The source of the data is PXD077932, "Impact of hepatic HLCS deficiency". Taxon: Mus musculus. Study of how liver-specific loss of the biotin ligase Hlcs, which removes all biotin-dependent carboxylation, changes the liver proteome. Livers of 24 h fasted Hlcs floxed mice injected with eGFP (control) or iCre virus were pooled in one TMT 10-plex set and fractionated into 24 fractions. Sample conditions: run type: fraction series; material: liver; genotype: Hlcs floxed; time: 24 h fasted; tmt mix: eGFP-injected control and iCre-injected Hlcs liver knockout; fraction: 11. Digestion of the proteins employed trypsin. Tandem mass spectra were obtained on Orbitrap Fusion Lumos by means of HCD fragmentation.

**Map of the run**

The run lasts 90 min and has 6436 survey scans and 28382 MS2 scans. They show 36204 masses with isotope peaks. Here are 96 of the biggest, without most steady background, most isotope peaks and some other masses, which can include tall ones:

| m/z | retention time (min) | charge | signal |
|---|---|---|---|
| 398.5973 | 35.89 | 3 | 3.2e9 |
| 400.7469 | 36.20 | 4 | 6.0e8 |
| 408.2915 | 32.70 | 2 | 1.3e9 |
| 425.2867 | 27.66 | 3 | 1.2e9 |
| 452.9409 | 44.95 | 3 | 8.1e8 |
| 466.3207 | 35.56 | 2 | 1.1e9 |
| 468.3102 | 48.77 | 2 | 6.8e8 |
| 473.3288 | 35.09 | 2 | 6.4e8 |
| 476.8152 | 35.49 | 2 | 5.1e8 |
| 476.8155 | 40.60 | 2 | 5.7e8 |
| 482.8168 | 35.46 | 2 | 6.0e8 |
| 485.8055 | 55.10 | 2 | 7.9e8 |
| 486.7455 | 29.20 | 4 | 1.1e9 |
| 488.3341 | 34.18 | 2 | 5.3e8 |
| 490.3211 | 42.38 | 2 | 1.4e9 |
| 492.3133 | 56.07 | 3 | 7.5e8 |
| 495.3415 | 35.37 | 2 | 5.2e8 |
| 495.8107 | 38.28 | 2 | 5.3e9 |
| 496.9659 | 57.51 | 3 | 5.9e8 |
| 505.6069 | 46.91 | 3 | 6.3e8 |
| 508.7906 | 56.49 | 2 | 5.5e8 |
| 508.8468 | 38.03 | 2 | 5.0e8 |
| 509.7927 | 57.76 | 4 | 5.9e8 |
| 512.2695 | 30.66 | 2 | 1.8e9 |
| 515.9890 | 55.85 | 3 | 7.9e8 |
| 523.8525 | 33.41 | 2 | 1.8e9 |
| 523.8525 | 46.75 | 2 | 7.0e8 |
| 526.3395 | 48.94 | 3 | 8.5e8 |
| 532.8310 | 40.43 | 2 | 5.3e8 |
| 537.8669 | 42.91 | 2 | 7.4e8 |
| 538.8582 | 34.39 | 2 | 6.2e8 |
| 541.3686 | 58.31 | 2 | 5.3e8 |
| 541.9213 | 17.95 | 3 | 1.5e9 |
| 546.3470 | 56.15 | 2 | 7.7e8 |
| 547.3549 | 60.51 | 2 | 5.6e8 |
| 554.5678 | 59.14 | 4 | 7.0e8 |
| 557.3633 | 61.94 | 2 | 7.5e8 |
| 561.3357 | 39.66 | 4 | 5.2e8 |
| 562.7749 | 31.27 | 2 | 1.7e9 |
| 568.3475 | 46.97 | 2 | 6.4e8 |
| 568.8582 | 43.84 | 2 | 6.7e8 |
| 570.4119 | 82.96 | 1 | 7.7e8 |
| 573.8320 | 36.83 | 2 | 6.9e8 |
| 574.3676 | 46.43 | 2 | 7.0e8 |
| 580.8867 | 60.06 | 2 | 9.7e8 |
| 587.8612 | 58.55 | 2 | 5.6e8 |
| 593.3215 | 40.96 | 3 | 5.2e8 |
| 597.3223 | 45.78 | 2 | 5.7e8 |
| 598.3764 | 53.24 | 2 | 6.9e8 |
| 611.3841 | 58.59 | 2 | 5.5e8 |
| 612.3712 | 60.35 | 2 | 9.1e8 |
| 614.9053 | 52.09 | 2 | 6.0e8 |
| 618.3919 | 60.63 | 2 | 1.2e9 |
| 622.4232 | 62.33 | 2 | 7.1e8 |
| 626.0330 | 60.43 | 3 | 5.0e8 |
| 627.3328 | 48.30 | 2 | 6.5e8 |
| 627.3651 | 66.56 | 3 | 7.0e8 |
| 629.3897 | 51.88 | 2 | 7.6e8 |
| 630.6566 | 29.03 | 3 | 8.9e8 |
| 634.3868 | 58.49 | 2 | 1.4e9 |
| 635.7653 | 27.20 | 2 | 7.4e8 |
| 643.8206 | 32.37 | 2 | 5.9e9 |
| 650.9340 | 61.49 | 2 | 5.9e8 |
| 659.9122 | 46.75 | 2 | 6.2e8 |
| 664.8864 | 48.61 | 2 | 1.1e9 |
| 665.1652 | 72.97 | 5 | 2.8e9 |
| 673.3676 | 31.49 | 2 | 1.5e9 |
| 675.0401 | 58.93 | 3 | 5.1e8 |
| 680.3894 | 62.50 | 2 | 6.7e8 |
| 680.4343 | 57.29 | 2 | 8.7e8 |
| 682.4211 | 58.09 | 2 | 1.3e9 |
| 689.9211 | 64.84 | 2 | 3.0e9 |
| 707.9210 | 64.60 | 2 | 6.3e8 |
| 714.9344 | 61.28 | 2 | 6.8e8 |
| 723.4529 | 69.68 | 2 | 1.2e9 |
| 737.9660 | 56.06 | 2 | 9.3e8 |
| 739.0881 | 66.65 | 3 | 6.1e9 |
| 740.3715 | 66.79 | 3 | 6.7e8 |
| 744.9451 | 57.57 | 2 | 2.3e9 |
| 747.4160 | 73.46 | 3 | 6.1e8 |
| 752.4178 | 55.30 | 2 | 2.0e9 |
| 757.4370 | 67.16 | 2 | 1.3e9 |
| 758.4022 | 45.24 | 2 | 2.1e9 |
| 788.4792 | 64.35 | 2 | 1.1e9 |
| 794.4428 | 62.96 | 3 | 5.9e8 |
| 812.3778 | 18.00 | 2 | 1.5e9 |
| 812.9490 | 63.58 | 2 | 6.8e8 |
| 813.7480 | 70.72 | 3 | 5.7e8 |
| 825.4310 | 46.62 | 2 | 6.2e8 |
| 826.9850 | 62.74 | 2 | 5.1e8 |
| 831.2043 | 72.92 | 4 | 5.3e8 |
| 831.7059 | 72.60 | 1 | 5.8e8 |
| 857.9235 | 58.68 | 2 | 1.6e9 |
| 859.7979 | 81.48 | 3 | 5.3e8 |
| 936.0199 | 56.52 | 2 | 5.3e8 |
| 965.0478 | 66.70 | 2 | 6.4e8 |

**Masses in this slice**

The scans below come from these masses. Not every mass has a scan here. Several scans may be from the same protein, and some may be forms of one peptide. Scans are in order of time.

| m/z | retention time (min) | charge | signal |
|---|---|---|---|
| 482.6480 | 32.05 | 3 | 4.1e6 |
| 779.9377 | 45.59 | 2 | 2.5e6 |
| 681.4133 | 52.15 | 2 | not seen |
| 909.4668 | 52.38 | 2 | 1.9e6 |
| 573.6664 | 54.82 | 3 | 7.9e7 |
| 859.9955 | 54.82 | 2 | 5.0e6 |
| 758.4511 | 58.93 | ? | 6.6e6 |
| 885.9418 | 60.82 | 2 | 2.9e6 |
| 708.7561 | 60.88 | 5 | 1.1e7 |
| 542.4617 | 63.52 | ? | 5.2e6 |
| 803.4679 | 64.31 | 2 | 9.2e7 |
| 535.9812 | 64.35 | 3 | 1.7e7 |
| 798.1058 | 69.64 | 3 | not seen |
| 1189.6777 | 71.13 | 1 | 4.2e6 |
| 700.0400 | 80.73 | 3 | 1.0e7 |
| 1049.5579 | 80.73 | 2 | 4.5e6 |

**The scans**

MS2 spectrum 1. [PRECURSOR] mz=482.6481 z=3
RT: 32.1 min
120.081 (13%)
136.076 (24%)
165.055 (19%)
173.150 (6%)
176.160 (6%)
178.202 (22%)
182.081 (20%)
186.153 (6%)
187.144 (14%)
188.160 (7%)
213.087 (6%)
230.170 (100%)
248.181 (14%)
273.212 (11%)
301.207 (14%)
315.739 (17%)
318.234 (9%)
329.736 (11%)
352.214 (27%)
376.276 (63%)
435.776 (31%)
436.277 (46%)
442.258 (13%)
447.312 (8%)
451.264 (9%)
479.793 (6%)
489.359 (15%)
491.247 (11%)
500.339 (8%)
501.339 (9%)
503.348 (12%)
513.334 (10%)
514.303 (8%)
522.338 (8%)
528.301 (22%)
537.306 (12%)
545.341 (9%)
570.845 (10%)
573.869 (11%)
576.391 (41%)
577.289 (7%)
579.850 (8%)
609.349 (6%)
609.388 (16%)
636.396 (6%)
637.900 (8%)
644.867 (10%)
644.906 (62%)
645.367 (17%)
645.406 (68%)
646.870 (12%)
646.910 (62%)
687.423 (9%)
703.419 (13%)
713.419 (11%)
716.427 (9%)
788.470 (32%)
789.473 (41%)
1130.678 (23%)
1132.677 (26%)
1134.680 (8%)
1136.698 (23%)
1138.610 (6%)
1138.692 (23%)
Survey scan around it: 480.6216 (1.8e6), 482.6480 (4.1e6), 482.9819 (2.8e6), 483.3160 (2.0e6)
Top hit: [+229.1629]-AK[+229.1629]PDSLK[+229.1629] [0.99]
What each peak is:
ion	m/z
tag ion	230.17
a1	273.21
b1	301.21
b2^2+	329.74
y1	376.28
b4^2+	435.78
y2	489.36
y3	576.39
y5	788.47

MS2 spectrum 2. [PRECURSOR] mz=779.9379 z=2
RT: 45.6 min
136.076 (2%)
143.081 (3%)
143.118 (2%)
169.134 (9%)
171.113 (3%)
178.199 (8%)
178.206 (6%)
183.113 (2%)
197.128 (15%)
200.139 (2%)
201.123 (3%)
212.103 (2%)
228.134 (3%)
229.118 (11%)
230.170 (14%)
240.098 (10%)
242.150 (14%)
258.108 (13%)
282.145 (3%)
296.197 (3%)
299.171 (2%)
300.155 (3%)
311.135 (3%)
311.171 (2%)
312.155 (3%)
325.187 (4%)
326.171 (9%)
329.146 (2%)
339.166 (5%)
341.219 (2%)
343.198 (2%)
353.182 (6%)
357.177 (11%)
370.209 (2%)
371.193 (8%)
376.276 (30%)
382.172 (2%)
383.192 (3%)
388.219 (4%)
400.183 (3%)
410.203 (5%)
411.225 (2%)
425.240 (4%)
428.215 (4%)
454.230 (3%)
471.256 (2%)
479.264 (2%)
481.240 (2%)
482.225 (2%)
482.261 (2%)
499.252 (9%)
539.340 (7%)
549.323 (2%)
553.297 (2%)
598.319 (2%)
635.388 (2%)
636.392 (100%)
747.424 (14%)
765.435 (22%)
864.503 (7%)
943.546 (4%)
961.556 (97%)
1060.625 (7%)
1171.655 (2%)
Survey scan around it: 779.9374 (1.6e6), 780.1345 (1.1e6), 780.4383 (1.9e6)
Top hit: AAVEQVPVEPYK[+229.1629] [0.99]
What each peak is:
ion	m/z
Imm-Y	136.08
b2	143.08
int. AV-CO	143.12
int. VP-CO	169.13
int. AV	171.11
int. VP	197.13
int. QV-CO	200.14
int. VE-CO	201.12
int. QV	228.13
int. VE	229.12
tag ion	230.17
int. EQ-H2O	240.10
b3	242.15
int. EQ	258.11
int. AVE-H2O	282.15
int. VPV	296.20
int. AVE	300.16
int. QVP	325.19
int. PVE	326.17
int. VEQ-H2O	339.17
a4	343.20
b4-H2O	353.18
int. VEQ	357.18
b4	371.19
y1	376.28
int. VPVE	425.24
int. AVEQ	428.22
int. EQVP	454.23
a5	471.26
b5-H2O	481.24
b5-NH3	482.23
b5	499.25
y2	539.34
b6	598.32
y3	636.39
y4-H2O	747.42
y4	765.44
y5	864.50
y6-H2O	943.55
y6	961.56
y7	1060.63
y8-NH3	1171.66

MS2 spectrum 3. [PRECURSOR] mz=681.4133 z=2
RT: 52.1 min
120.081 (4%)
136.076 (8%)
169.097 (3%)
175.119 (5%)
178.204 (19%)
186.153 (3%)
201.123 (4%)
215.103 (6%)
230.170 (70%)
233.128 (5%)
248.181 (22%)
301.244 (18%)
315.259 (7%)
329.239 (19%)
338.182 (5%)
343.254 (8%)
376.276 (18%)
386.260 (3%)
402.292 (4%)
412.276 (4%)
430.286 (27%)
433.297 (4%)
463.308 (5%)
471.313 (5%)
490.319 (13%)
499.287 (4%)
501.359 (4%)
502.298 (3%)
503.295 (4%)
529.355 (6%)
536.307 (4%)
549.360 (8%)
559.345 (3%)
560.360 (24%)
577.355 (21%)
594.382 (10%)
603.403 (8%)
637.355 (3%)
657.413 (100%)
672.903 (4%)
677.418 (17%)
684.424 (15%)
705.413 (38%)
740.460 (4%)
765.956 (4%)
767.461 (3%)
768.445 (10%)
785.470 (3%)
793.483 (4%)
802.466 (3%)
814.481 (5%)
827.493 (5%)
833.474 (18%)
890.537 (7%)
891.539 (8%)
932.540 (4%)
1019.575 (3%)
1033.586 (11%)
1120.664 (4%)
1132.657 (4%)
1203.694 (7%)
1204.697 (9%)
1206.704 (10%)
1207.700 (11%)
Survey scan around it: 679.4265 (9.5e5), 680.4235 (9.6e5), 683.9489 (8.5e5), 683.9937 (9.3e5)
Top hit: [+229.1629]-VTFQPPSK[+229.1629] [0.99]
What each peak is:
ion	m/z
Imm-F	120.08
tag ion	230.17
a1	301.24
b1	329.24
y1	376.28
a2	402.29
b2-H2O	412.28
b2	430.29
y2	463.31
a3	549.36
b3-H2O	559.35
y3	560.36
b3	577.36
y4	657.41
p-NH3^2+	672.90
a4	677.42
b4	705.41
y5-H2O	767.46
y5-NH3	768.45
y5	785.47
b5	802.47
y6	932.54
y7	1033.59

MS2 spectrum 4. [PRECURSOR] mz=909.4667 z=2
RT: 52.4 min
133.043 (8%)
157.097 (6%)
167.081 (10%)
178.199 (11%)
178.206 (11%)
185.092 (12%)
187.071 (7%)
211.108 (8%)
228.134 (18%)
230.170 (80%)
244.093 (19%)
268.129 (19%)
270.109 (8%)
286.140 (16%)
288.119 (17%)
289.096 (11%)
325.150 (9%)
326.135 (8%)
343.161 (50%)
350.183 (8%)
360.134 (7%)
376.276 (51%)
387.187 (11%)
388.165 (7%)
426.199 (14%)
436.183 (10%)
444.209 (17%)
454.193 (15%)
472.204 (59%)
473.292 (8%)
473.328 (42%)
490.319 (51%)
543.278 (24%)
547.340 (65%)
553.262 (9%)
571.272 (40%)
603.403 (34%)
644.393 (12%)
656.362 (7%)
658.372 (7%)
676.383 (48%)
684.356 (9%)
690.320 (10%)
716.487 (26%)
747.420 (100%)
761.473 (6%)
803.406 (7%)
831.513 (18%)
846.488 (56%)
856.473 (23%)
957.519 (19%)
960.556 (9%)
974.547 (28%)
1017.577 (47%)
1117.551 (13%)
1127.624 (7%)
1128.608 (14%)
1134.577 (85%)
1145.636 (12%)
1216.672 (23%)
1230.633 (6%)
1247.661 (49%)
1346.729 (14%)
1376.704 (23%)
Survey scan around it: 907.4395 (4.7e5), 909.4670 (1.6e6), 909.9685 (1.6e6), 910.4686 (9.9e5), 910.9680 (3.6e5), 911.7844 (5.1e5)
Top hit: VQDVC[+57.0215]AQGEDILNK[+229.1629] [0.99]
What each peak is:
ion	m/z
Imm-C(cam)	133.04
b2-NH3	211.11
b2	228.13
tag ion	230.17
b3-H2O	325.15
b3-NH3	326.14
b3	343.16
int. C[+57.0215]AQ	360.13
y1	376.28
y2-NH3	473.29
y2	490.32
y3	603.40
y4	716.49
y5	831.51
y6	960.56
y7	1017.58
y8-H2O	1127.62
y8-NH3	1128.61
y8	1145.64
y9	1216.67
y10	1376.70

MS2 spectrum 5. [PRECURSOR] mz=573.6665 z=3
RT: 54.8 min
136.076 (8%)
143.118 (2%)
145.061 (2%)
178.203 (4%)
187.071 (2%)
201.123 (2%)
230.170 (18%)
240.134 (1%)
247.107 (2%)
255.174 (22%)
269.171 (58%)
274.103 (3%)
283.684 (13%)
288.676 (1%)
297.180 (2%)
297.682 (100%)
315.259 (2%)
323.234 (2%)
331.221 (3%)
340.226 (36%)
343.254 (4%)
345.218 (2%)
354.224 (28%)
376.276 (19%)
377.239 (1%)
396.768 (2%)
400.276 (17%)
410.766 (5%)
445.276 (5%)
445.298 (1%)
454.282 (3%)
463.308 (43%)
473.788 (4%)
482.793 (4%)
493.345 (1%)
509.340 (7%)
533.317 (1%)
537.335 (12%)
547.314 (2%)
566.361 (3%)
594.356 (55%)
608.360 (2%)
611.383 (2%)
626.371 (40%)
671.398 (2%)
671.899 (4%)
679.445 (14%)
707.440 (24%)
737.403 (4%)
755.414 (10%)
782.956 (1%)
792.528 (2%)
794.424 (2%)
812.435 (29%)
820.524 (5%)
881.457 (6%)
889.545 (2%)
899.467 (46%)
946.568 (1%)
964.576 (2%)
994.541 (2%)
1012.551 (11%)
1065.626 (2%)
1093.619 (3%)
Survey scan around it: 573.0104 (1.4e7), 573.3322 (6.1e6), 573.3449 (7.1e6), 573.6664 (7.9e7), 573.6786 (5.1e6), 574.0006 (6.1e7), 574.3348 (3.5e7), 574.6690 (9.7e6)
Top hit: [+229.1629]-LGHGLLSGEYSK[+229.1629] [0.99]
What each peak is:
ion	m/z
Imm-Y	136.08
int. SG	145.06
int. GE	187.07
int. LS	201.12
tag ion	230.17
b3^2+	269.17
int. SGE	274.10
b4-H2O^2+	288.68
b4^2+	297.68
a1	315.26
b1	343.25
b5-H2O^2+	345.22
b5^2+	354.22
y1	376.28
b2	400.28
b6^2+	410.77
b7-H2O^2+	445.28
y2-H2O	445.30
b7^2+	454.28
y2	463.31
b8-H2O^2+	473.79
b8^2+	482.79
a3	509.34
b3	537.34
b9^2+	547.31
a4	566.36
b4	594.36
y3-H2O	608.36
y3	626.37
a5	679.45
b5	707.44
y4-H2O	737.40
y4	755.41
a6	792.53
y5-H2O	794.42
y5	812.44
b6	820.52
y6-H2O	881.46
b7-H2O	889.55
y6	899.47
b8-H2O	946.57
b8	964.58
y7-H2O	994.54
y7	1012.55
a9	1065.63
b9	1093.62

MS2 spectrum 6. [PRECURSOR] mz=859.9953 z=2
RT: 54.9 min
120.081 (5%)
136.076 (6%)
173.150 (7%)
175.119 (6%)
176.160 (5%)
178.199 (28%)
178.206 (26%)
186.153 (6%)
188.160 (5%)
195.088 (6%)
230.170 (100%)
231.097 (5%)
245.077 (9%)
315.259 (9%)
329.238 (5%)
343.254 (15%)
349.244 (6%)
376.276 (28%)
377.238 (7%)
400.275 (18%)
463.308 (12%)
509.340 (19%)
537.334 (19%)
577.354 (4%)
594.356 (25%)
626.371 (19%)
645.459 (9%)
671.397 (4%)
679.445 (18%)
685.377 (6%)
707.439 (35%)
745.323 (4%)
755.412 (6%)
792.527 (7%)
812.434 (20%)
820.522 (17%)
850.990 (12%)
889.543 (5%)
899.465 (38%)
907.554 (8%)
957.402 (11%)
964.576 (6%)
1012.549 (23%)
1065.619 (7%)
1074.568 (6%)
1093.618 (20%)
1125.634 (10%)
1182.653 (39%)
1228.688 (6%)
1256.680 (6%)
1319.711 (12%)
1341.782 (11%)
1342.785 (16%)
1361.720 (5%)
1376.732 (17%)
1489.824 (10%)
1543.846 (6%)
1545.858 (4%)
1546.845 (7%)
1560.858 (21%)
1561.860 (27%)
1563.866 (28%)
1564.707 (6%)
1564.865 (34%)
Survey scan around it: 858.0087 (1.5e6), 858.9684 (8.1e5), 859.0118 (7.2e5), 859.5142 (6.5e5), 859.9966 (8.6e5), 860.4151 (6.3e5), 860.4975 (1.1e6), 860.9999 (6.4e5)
Same neutral mass as scan 5, in a different charge state and at about the same time. Shared peaks include that scan's b9, y1, y2, y3, y4, y5, y6 and y7.
Top hit: [+229.1629]-LGHGLLSGEYSK[+229.1629] [0.99]
What each peak is:
ion	m/z
Imm-Y	136.08
int. GH	195.09
tag ion	230.17
a1	315.26
b1	343.25
y1	376.28
b2	400.28
y2	463.31
a3	509.34
b3	537.33
b4	594.36
y3	626.37
a5	679.45
b5	707.44
y4	755.41
a6	792.53
y5	812.43
b6	820.52
p-H2O^2+	850.99
b7-H2O	889.54
y6	899.47
b7	907.55
b8	964.58
y7	1012.55
a9	1065.62
b9	1093.62
y8	1125.63
y9	1182.65
a10	1228.69
b10	1256.68
y10	1319.71
y11	1376.73

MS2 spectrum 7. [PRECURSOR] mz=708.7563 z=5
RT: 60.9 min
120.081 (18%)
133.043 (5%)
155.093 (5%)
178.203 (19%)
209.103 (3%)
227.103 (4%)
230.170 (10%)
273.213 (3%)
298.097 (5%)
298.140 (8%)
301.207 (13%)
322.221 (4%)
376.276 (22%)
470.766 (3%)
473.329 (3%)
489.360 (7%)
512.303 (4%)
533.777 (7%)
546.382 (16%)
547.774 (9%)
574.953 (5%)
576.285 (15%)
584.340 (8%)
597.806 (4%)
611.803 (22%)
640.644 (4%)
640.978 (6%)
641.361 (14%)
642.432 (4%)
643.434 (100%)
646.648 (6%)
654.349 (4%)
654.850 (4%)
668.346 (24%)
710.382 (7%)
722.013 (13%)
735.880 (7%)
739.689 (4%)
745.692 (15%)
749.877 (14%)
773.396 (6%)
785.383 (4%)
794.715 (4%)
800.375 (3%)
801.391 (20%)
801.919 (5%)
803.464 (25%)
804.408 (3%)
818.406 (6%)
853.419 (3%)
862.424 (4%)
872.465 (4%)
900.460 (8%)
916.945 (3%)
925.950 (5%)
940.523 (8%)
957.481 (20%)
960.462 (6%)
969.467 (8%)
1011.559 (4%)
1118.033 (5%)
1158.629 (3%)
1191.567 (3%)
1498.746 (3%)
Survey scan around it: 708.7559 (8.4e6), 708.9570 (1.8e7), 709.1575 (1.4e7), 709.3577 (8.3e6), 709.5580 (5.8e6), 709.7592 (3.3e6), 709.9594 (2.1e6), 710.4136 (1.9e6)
Top hit: [+229.1629]-APWGC[+57.0215]VGHGALYHSQSPEAFFAHC[+57.0215]PGIK[+229.1629] [0.99]
What each peak is:
ion	m/z
Imm-F	120.08
Imm-C(cam)	133.04
int. AH	209.10
int. PE	227.10
tag ion	230.17
a1	273.21
int. HC[+57.0215]	298.10
int. PEA	298.14
b1	301.21
y4^2+	322.22
y1	376.28
y6^2+	470.77
y2	489.36
y3	546.38
b8^2+	547.77
b14^3+	574.95
b9^2+	576.29
b3	584.34
b10^2+	611.80
b4	641.36
y4	643.43
b16^3+	646.65
b11^2+	668.35
b18^3+	722.01
b19^3+	745.69
b12^2+	749.88
y18^3+	773.40
b20^3+	794.72
b5	801.39
y12^2+	801.92
y5	803.46
b13^2+	818.41
a6	872.47
b6	900.46
b15-H2O^2+	916.95
b15^2+	925.95
y6	940.52
b7	957.48
b16-H2O^2+	960.46
b16^2+	969.47
y7	1011.56
b19^2+	1118.03
y8	1158.63
b20^2+	1191.57
b12	1498.75

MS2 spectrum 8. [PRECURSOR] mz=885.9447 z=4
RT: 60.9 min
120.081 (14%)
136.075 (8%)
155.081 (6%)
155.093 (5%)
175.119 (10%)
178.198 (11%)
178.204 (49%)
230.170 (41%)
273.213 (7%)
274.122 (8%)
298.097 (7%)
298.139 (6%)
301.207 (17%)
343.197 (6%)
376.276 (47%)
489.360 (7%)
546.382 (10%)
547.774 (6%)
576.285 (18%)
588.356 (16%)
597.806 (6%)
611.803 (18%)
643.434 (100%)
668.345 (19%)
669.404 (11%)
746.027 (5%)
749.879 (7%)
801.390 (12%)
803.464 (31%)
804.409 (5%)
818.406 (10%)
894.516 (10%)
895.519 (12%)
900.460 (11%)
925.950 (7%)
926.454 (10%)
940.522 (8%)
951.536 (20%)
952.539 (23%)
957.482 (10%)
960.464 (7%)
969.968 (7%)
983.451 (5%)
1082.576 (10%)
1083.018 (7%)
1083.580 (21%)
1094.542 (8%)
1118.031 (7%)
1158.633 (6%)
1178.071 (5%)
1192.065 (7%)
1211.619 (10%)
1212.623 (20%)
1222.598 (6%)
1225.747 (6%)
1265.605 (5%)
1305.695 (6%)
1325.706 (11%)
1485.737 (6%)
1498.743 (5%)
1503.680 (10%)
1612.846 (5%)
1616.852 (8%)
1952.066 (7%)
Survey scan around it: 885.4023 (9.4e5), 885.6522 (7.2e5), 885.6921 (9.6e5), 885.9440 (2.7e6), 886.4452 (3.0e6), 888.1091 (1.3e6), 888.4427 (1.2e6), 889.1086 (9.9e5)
Top hit: [+229.1629]-APWGC[+57.0215]VGHGALYHSQSPEAFFAHC[+57.0215]PGIK[+229.1629] as its M+1 isotope [0.99]
What each peak is:
ion	m/z
Imm-F	120.08
Imm-Y	136.08
int. PG	155.08
tag ion	230.17
a1	273.21
int. HC[+57.0215]	298.10
int. PEA	298.14
b1	301.21
y1	376.28
y2	489.36
y3	546.38
b8^2+	547.77
b9^2+	576.29
b10^2+	611.80
y4	643.43
b11^2+	668.35
b12^2+	749.88
b5	801.39
y5	803.46
b13^2+	818.41
b6	900.46
b15^2+	925.95
b15^2+ 13C	926.45
y6	940.52
b7	957.48
b16-H2O^2+	960.46
b8	1094.54
b19^2+	1118.03
y8	1158.63
b10	1222.60
y9	1305.70
b12	1498.74

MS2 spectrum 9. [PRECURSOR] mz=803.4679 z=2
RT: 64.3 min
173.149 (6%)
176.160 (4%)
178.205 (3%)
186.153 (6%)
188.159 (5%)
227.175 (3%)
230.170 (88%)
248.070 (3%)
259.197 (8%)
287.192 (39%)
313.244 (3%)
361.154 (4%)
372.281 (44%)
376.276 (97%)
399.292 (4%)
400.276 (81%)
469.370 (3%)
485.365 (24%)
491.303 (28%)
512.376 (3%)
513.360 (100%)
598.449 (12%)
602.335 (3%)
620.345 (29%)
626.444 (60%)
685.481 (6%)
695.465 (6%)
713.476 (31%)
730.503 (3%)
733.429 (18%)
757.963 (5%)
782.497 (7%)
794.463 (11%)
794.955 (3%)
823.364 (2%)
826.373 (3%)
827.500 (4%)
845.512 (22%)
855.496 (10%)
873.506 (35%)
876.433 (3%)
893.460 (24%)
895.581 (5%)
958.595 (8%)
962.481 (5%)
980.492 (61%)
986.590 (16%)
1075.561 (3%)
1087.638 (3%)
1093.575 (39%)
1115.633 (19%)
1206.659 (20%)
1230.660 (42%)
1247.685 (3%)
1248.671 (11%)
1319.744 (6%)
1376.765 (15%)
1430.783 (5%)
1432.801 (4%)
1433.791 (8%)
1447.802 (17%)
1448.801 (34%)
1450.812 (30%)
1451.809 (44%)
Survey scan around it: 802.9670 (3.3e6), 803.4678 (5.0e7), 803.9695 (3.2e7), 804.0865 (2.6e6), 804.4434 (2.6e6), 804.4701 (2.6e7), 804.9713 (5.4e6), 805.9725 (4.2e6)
Top hit: [+229.1629]-GLLLSC[+57.0215]IEDK[+229.1629] [0.99]
What each peak is:
ion	m/z
int. LL	227.18
tag ion	230.17
int. SC[+57.0215]	248.07
a1	259.20
b1	287.19
int. LSC[+57.0215]	361.15
a2	372.28
y1	376.28
b2	400.28
a3	485.37
y2	491.30
b3	513.36
a4	598.45
y3-H2O	602.34
y3	620.35
b4	626.44
a5	685.48
b5-H2O	695.47
b5	713.48
y4	733.43
p-H2O^2+	794.46
p-NH3^2+	794.96
a6	845.51
b6-H2O	855.50
b6	873.51
y5-NH3	876.43
y5	893.46
a7	958.60
y6-H2O	962.48
y6	980.49
b7	986.59
y7-H2O	1075.56
a8	1087.64
y7	1093.58
b8	1115.63
y8	1206.66
b9	1230.66
y9	1319.74

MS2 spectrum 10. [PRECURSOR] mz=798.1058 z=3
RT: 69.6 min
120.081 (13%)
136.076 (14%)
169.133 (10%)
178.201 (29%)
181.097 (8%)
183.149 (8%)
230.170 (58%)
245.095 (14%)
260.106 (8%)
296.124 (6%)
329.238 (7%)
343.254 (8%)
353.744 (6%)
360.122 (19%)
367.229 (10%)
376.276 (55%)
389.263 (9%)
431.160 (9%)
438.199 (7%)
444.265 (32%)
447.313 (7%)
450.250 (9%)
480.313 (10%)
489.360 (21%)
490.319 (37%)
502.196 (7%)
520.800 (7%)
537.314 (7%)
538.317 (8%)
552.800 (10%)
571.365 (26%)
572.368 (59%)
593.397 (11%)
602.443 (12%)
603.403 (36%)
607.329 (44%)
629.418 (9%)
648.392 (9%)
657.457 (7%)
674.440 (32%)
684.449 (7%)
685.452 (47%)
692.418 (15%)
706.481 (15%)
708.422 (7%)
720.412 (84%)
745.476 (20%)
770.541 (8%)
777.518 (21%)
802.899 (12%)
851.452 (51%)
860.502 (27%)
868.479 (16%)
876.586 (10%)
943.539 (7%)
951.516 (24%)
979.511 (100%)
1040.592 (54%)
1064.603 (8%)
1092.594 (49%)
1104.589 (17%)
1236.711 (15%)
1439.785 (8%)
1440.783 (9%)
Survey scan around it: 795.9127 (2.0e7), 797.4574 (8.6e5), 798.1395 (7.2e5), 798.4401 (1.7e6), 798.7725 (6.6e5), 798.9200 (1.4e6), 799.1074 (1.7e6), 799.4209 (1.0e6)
Top hit: [+229.1629]-VDYIMQLPVPM[+15.9949]DAALNK[+229.1629] [0.99]
What each peak is:
ion	m/z
Imm-Y	136.08
tag ion	230.17
int. PM[+15.9949]	245.10
int. MQ	260.11
b1	329.24
int. PM[+15.9949]D	360.12
y1	376.28
int. PM[+15.9949]DA	431.16
b2	444.27
y2	490.32
int. PM[+15.9949]DAA	502.20
y8-CH4SO^2+	520.80
y8^2+	552.80
y3	603.40
b3	607.33
y4	674.44
a4	692.42
b4	720.41
y5	745.48
b5	851.45
y6	860.50
y7-CH4SO	943.54
a6	951.52
b6	979.51
y8-CH4SO	1040.59
a7	1064.60
b7	1092.59
y8	1104.59
y10-CH4SO	1236.71

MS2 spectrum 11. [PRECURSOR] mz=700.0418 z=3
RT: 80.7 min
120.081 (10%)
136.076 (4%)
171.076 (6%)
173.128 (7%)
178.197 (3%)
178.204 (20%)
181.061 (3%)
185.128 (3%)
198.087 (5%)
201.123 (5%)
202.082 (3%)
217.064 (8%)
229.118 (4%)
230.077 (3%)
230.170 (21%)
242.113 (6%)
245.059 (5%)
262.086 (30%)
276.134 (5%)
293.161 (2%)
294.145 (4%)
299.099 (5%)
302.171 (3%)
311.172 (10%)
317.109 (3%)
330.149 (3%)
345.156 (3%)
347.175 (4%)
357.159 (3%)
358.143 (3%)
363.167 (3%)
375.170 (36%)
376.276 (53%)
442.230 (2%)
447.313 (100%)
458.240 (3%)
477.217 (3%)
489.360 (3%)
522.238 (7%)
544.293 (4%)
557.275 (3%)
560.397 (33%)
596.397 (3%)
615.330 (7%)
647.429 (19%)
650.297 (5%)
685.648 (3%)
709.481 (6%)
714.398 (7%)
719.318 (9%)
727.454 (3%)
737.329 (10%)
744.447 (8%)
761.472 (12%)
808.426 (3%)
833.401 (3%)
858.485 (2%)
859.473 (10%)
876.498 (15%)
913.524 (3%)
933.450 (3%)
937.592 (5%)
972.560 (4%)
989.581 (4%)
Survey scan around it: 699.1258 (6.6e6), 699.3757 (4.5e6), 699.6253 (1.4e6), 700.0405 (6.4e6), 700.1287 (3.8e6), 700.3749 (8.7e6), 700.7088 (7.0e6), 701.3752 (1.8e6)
Top hit: M[+15.9949]NLFQSITSALDNSLAK[+229.1629] [0.99]
What each peak is:
ion	m/z
Imm-F	120.08
int. SI-CO	173.13
int. AL	185.13
b2-CH4SO	198.09
int. SI	201.12
int. NS	202.08
int. LD	229.12
int. DN	230.08
tag ion	230.17
b2-NH3	245.06
b2	262.09
int. FQ	276.13
int. DNS-H2O	299.10
int. SIT	302.17
b3-CH4SO	311.17
int. DNS	317.11
int. FQS-H2O	345.16
a3	347.18
b3-H2O	357.16
b3-NH3	358.14
int. FQS	363.17
b3	375.17
y1	376.28
y2	447.31
b4-CH4SO	458.24
b4	522.24
y3	560.40
y4	647.43
b5	650.30
b6-H2O	719.32
b6	737.33
y5-NH3	744.45
y5	761.47
y6-H2O	858.49
y6-NH3	859.47
y6	876.50
b8-H2O	933.45
y7-NH3	972.56
y7	989.58

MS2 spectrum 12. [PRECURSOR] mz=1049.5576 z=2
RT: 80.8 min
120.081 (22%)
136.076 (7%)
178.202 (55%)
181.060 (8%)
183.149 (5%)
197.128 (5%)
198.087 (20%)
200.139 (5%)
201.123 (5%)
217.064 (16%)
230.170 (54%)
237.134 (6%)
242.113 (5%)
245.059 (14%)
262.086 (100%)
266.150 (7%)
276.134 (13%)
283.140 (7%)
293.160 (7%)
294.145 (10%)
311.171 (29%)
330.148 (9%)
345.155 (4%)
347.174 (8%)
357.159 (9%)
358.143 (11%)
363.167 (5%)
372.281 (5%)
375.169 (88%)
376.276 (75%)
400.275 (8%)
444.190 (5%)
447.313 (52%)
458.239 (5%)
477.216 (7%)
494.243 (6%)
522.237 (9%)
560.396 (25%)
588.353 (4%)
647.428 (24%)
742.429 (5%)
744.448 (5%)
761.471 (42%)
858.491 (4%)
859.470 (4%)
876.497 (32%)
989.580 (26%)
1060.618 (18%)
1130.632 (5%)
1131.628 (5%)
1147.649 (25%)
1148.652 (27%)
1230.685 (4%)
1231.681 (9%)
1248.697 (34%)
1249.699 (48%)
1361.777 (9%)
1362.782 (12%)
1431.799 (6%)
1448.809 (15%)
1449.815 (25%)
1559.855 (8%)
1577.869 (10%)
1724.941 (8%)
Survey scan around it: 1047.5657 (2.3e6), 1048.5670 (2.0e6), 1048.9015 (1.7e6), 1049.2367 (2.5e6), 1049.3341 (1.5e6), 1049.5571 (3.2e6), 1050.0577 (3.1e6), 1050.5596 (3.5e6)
The same neutral mass as scan 11, in a different charge state and at about the same time. Shared peaks include scan 11's b4, y1, y2, y3, y4, y5, y6 and y7.
Top hit: M[+15.9949]NLFQSITSALDNSLAK[+229.1629] [0.99]
What each peak is:
ion	m/z
Imm-F	120.08
b2-CH4SO	198.09
int. SI	201.12
tag ion	230.17
b2-NH3	245.06
b2	262.09
int. FQ	276.13
b3-CH4SO	311.17
int. FQS-H2O	345.16
a3	347.17
b3-H2O	357.16
b3-NH3	358.14
int. FQS	363.17
b3	375.17
y1	376.28
y2	447.31
b4-CH4SO	458.24
a4	494.24
b4	522.24
y3	560.40
y4	647.43
y5-NH3	744.45
y5	761.47
y6-H2O	858.49
y6-NH3	859.47
y6	876.50
y7	989.58
y8	1060.62
y9-NH3	1130.63
y9-NH3 13C	1131.63
y9	1147.65
y9 13C	1148.65
y10-H2O	1230.69
y10-NH3	1231.68
y10	1248.70
y10 13C	1249.70
y11	1361.78
y11 13C	1362.78
y12-NH3	1431.80
y12	1448.81
y12 13C	1449.82
y13-NH3	1559.86

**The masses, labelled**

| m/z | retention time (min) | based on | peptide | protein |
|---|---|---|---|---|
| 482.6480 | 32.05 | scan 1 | [+229.1629]-AK[+229.1629]PDSLK[+229.1629] | Shtn1 |
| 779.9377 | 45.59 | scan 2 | AAVEQVPVEPYK[+229.1629] | Bckdhb |
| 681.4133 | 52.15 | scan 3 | [+229.1629]-VTFQPPSK[+229.1629] | Shtn1 |
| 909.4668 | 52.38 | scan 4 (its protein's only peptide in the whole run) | VQDVC[+57.0215]AQGEDILNK[+229.1629] | Spta1 (rests on one peptide) |
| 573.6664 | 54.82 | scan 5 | [+229.1629]-LGHGLLSGEYSK[+229.1629] | Usp5 |
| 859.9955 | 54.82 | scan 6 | [+229.1629]-LGHGLLSGEYSK[+229.1629] | Usp5 |
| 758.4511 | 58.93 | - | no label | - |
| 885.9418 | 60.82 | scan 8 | [+229.1629]-APWGC[+57.0215]VGHGALYHSQSPEAFFAHC[+57.0215]PGIK[+229.1629] as its M+1 isotope | Bckdhb |
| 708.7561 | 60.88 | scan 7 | [+229.1629]-APWGC[+57.0215]VGHGALYHSQSPEAFFAHC[+57.0215]PGIK[+229.1629] | Bckdhb |
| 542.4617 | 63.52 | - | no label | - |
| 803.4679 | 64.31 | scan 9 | [+229.1629]-GLLLSC[+57.0215]IEDK[+229.1629] | Bckdhb |
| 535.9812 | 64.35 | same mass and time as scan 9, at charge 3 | [+229.1629]-GLLLSC[+57.0215]IEDK[+229.1629] | Bckdhb |
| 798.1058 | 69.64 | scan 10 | [+229.1629]-VDYIMQLPVPM[+15.9949]DAALNK[+229.1629] | Usp5 |
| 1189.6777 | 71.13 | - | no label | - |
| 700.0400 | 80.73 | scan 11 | M[+15.9949]NLFQSITSALDNSLAK[+229.1629] | Bckdhb |
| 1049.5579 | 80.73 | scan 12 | M[+15.9949]NLFQSITSALDNSLAK[+229.1629] | Bckdhb |

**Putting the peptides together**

- Scans 1 and 3: 2 peptides of Shootin-1 (Shtn1, Q8K2Q9). These scans cover residues 434-440 and 555-562 of its 631 residues.
- Scans 2, 7, 8, 9, 11 and 12: 4 peptides of 2-oxoisovalerate dehydrogenase subunit beta, mitochondrial (Bckdhb, Q6P3A8). These scans cover residues 69-85, 182-209, 221-230 and 244-255 of its 390 residues.
- Scans 5, 6 and 10: 2 peptides of Ubiquitin carboxyl-terminal hydrolase 5 (Usp5, P56399). These scans cover residues 380-391 and 483-499 of its 858 residues.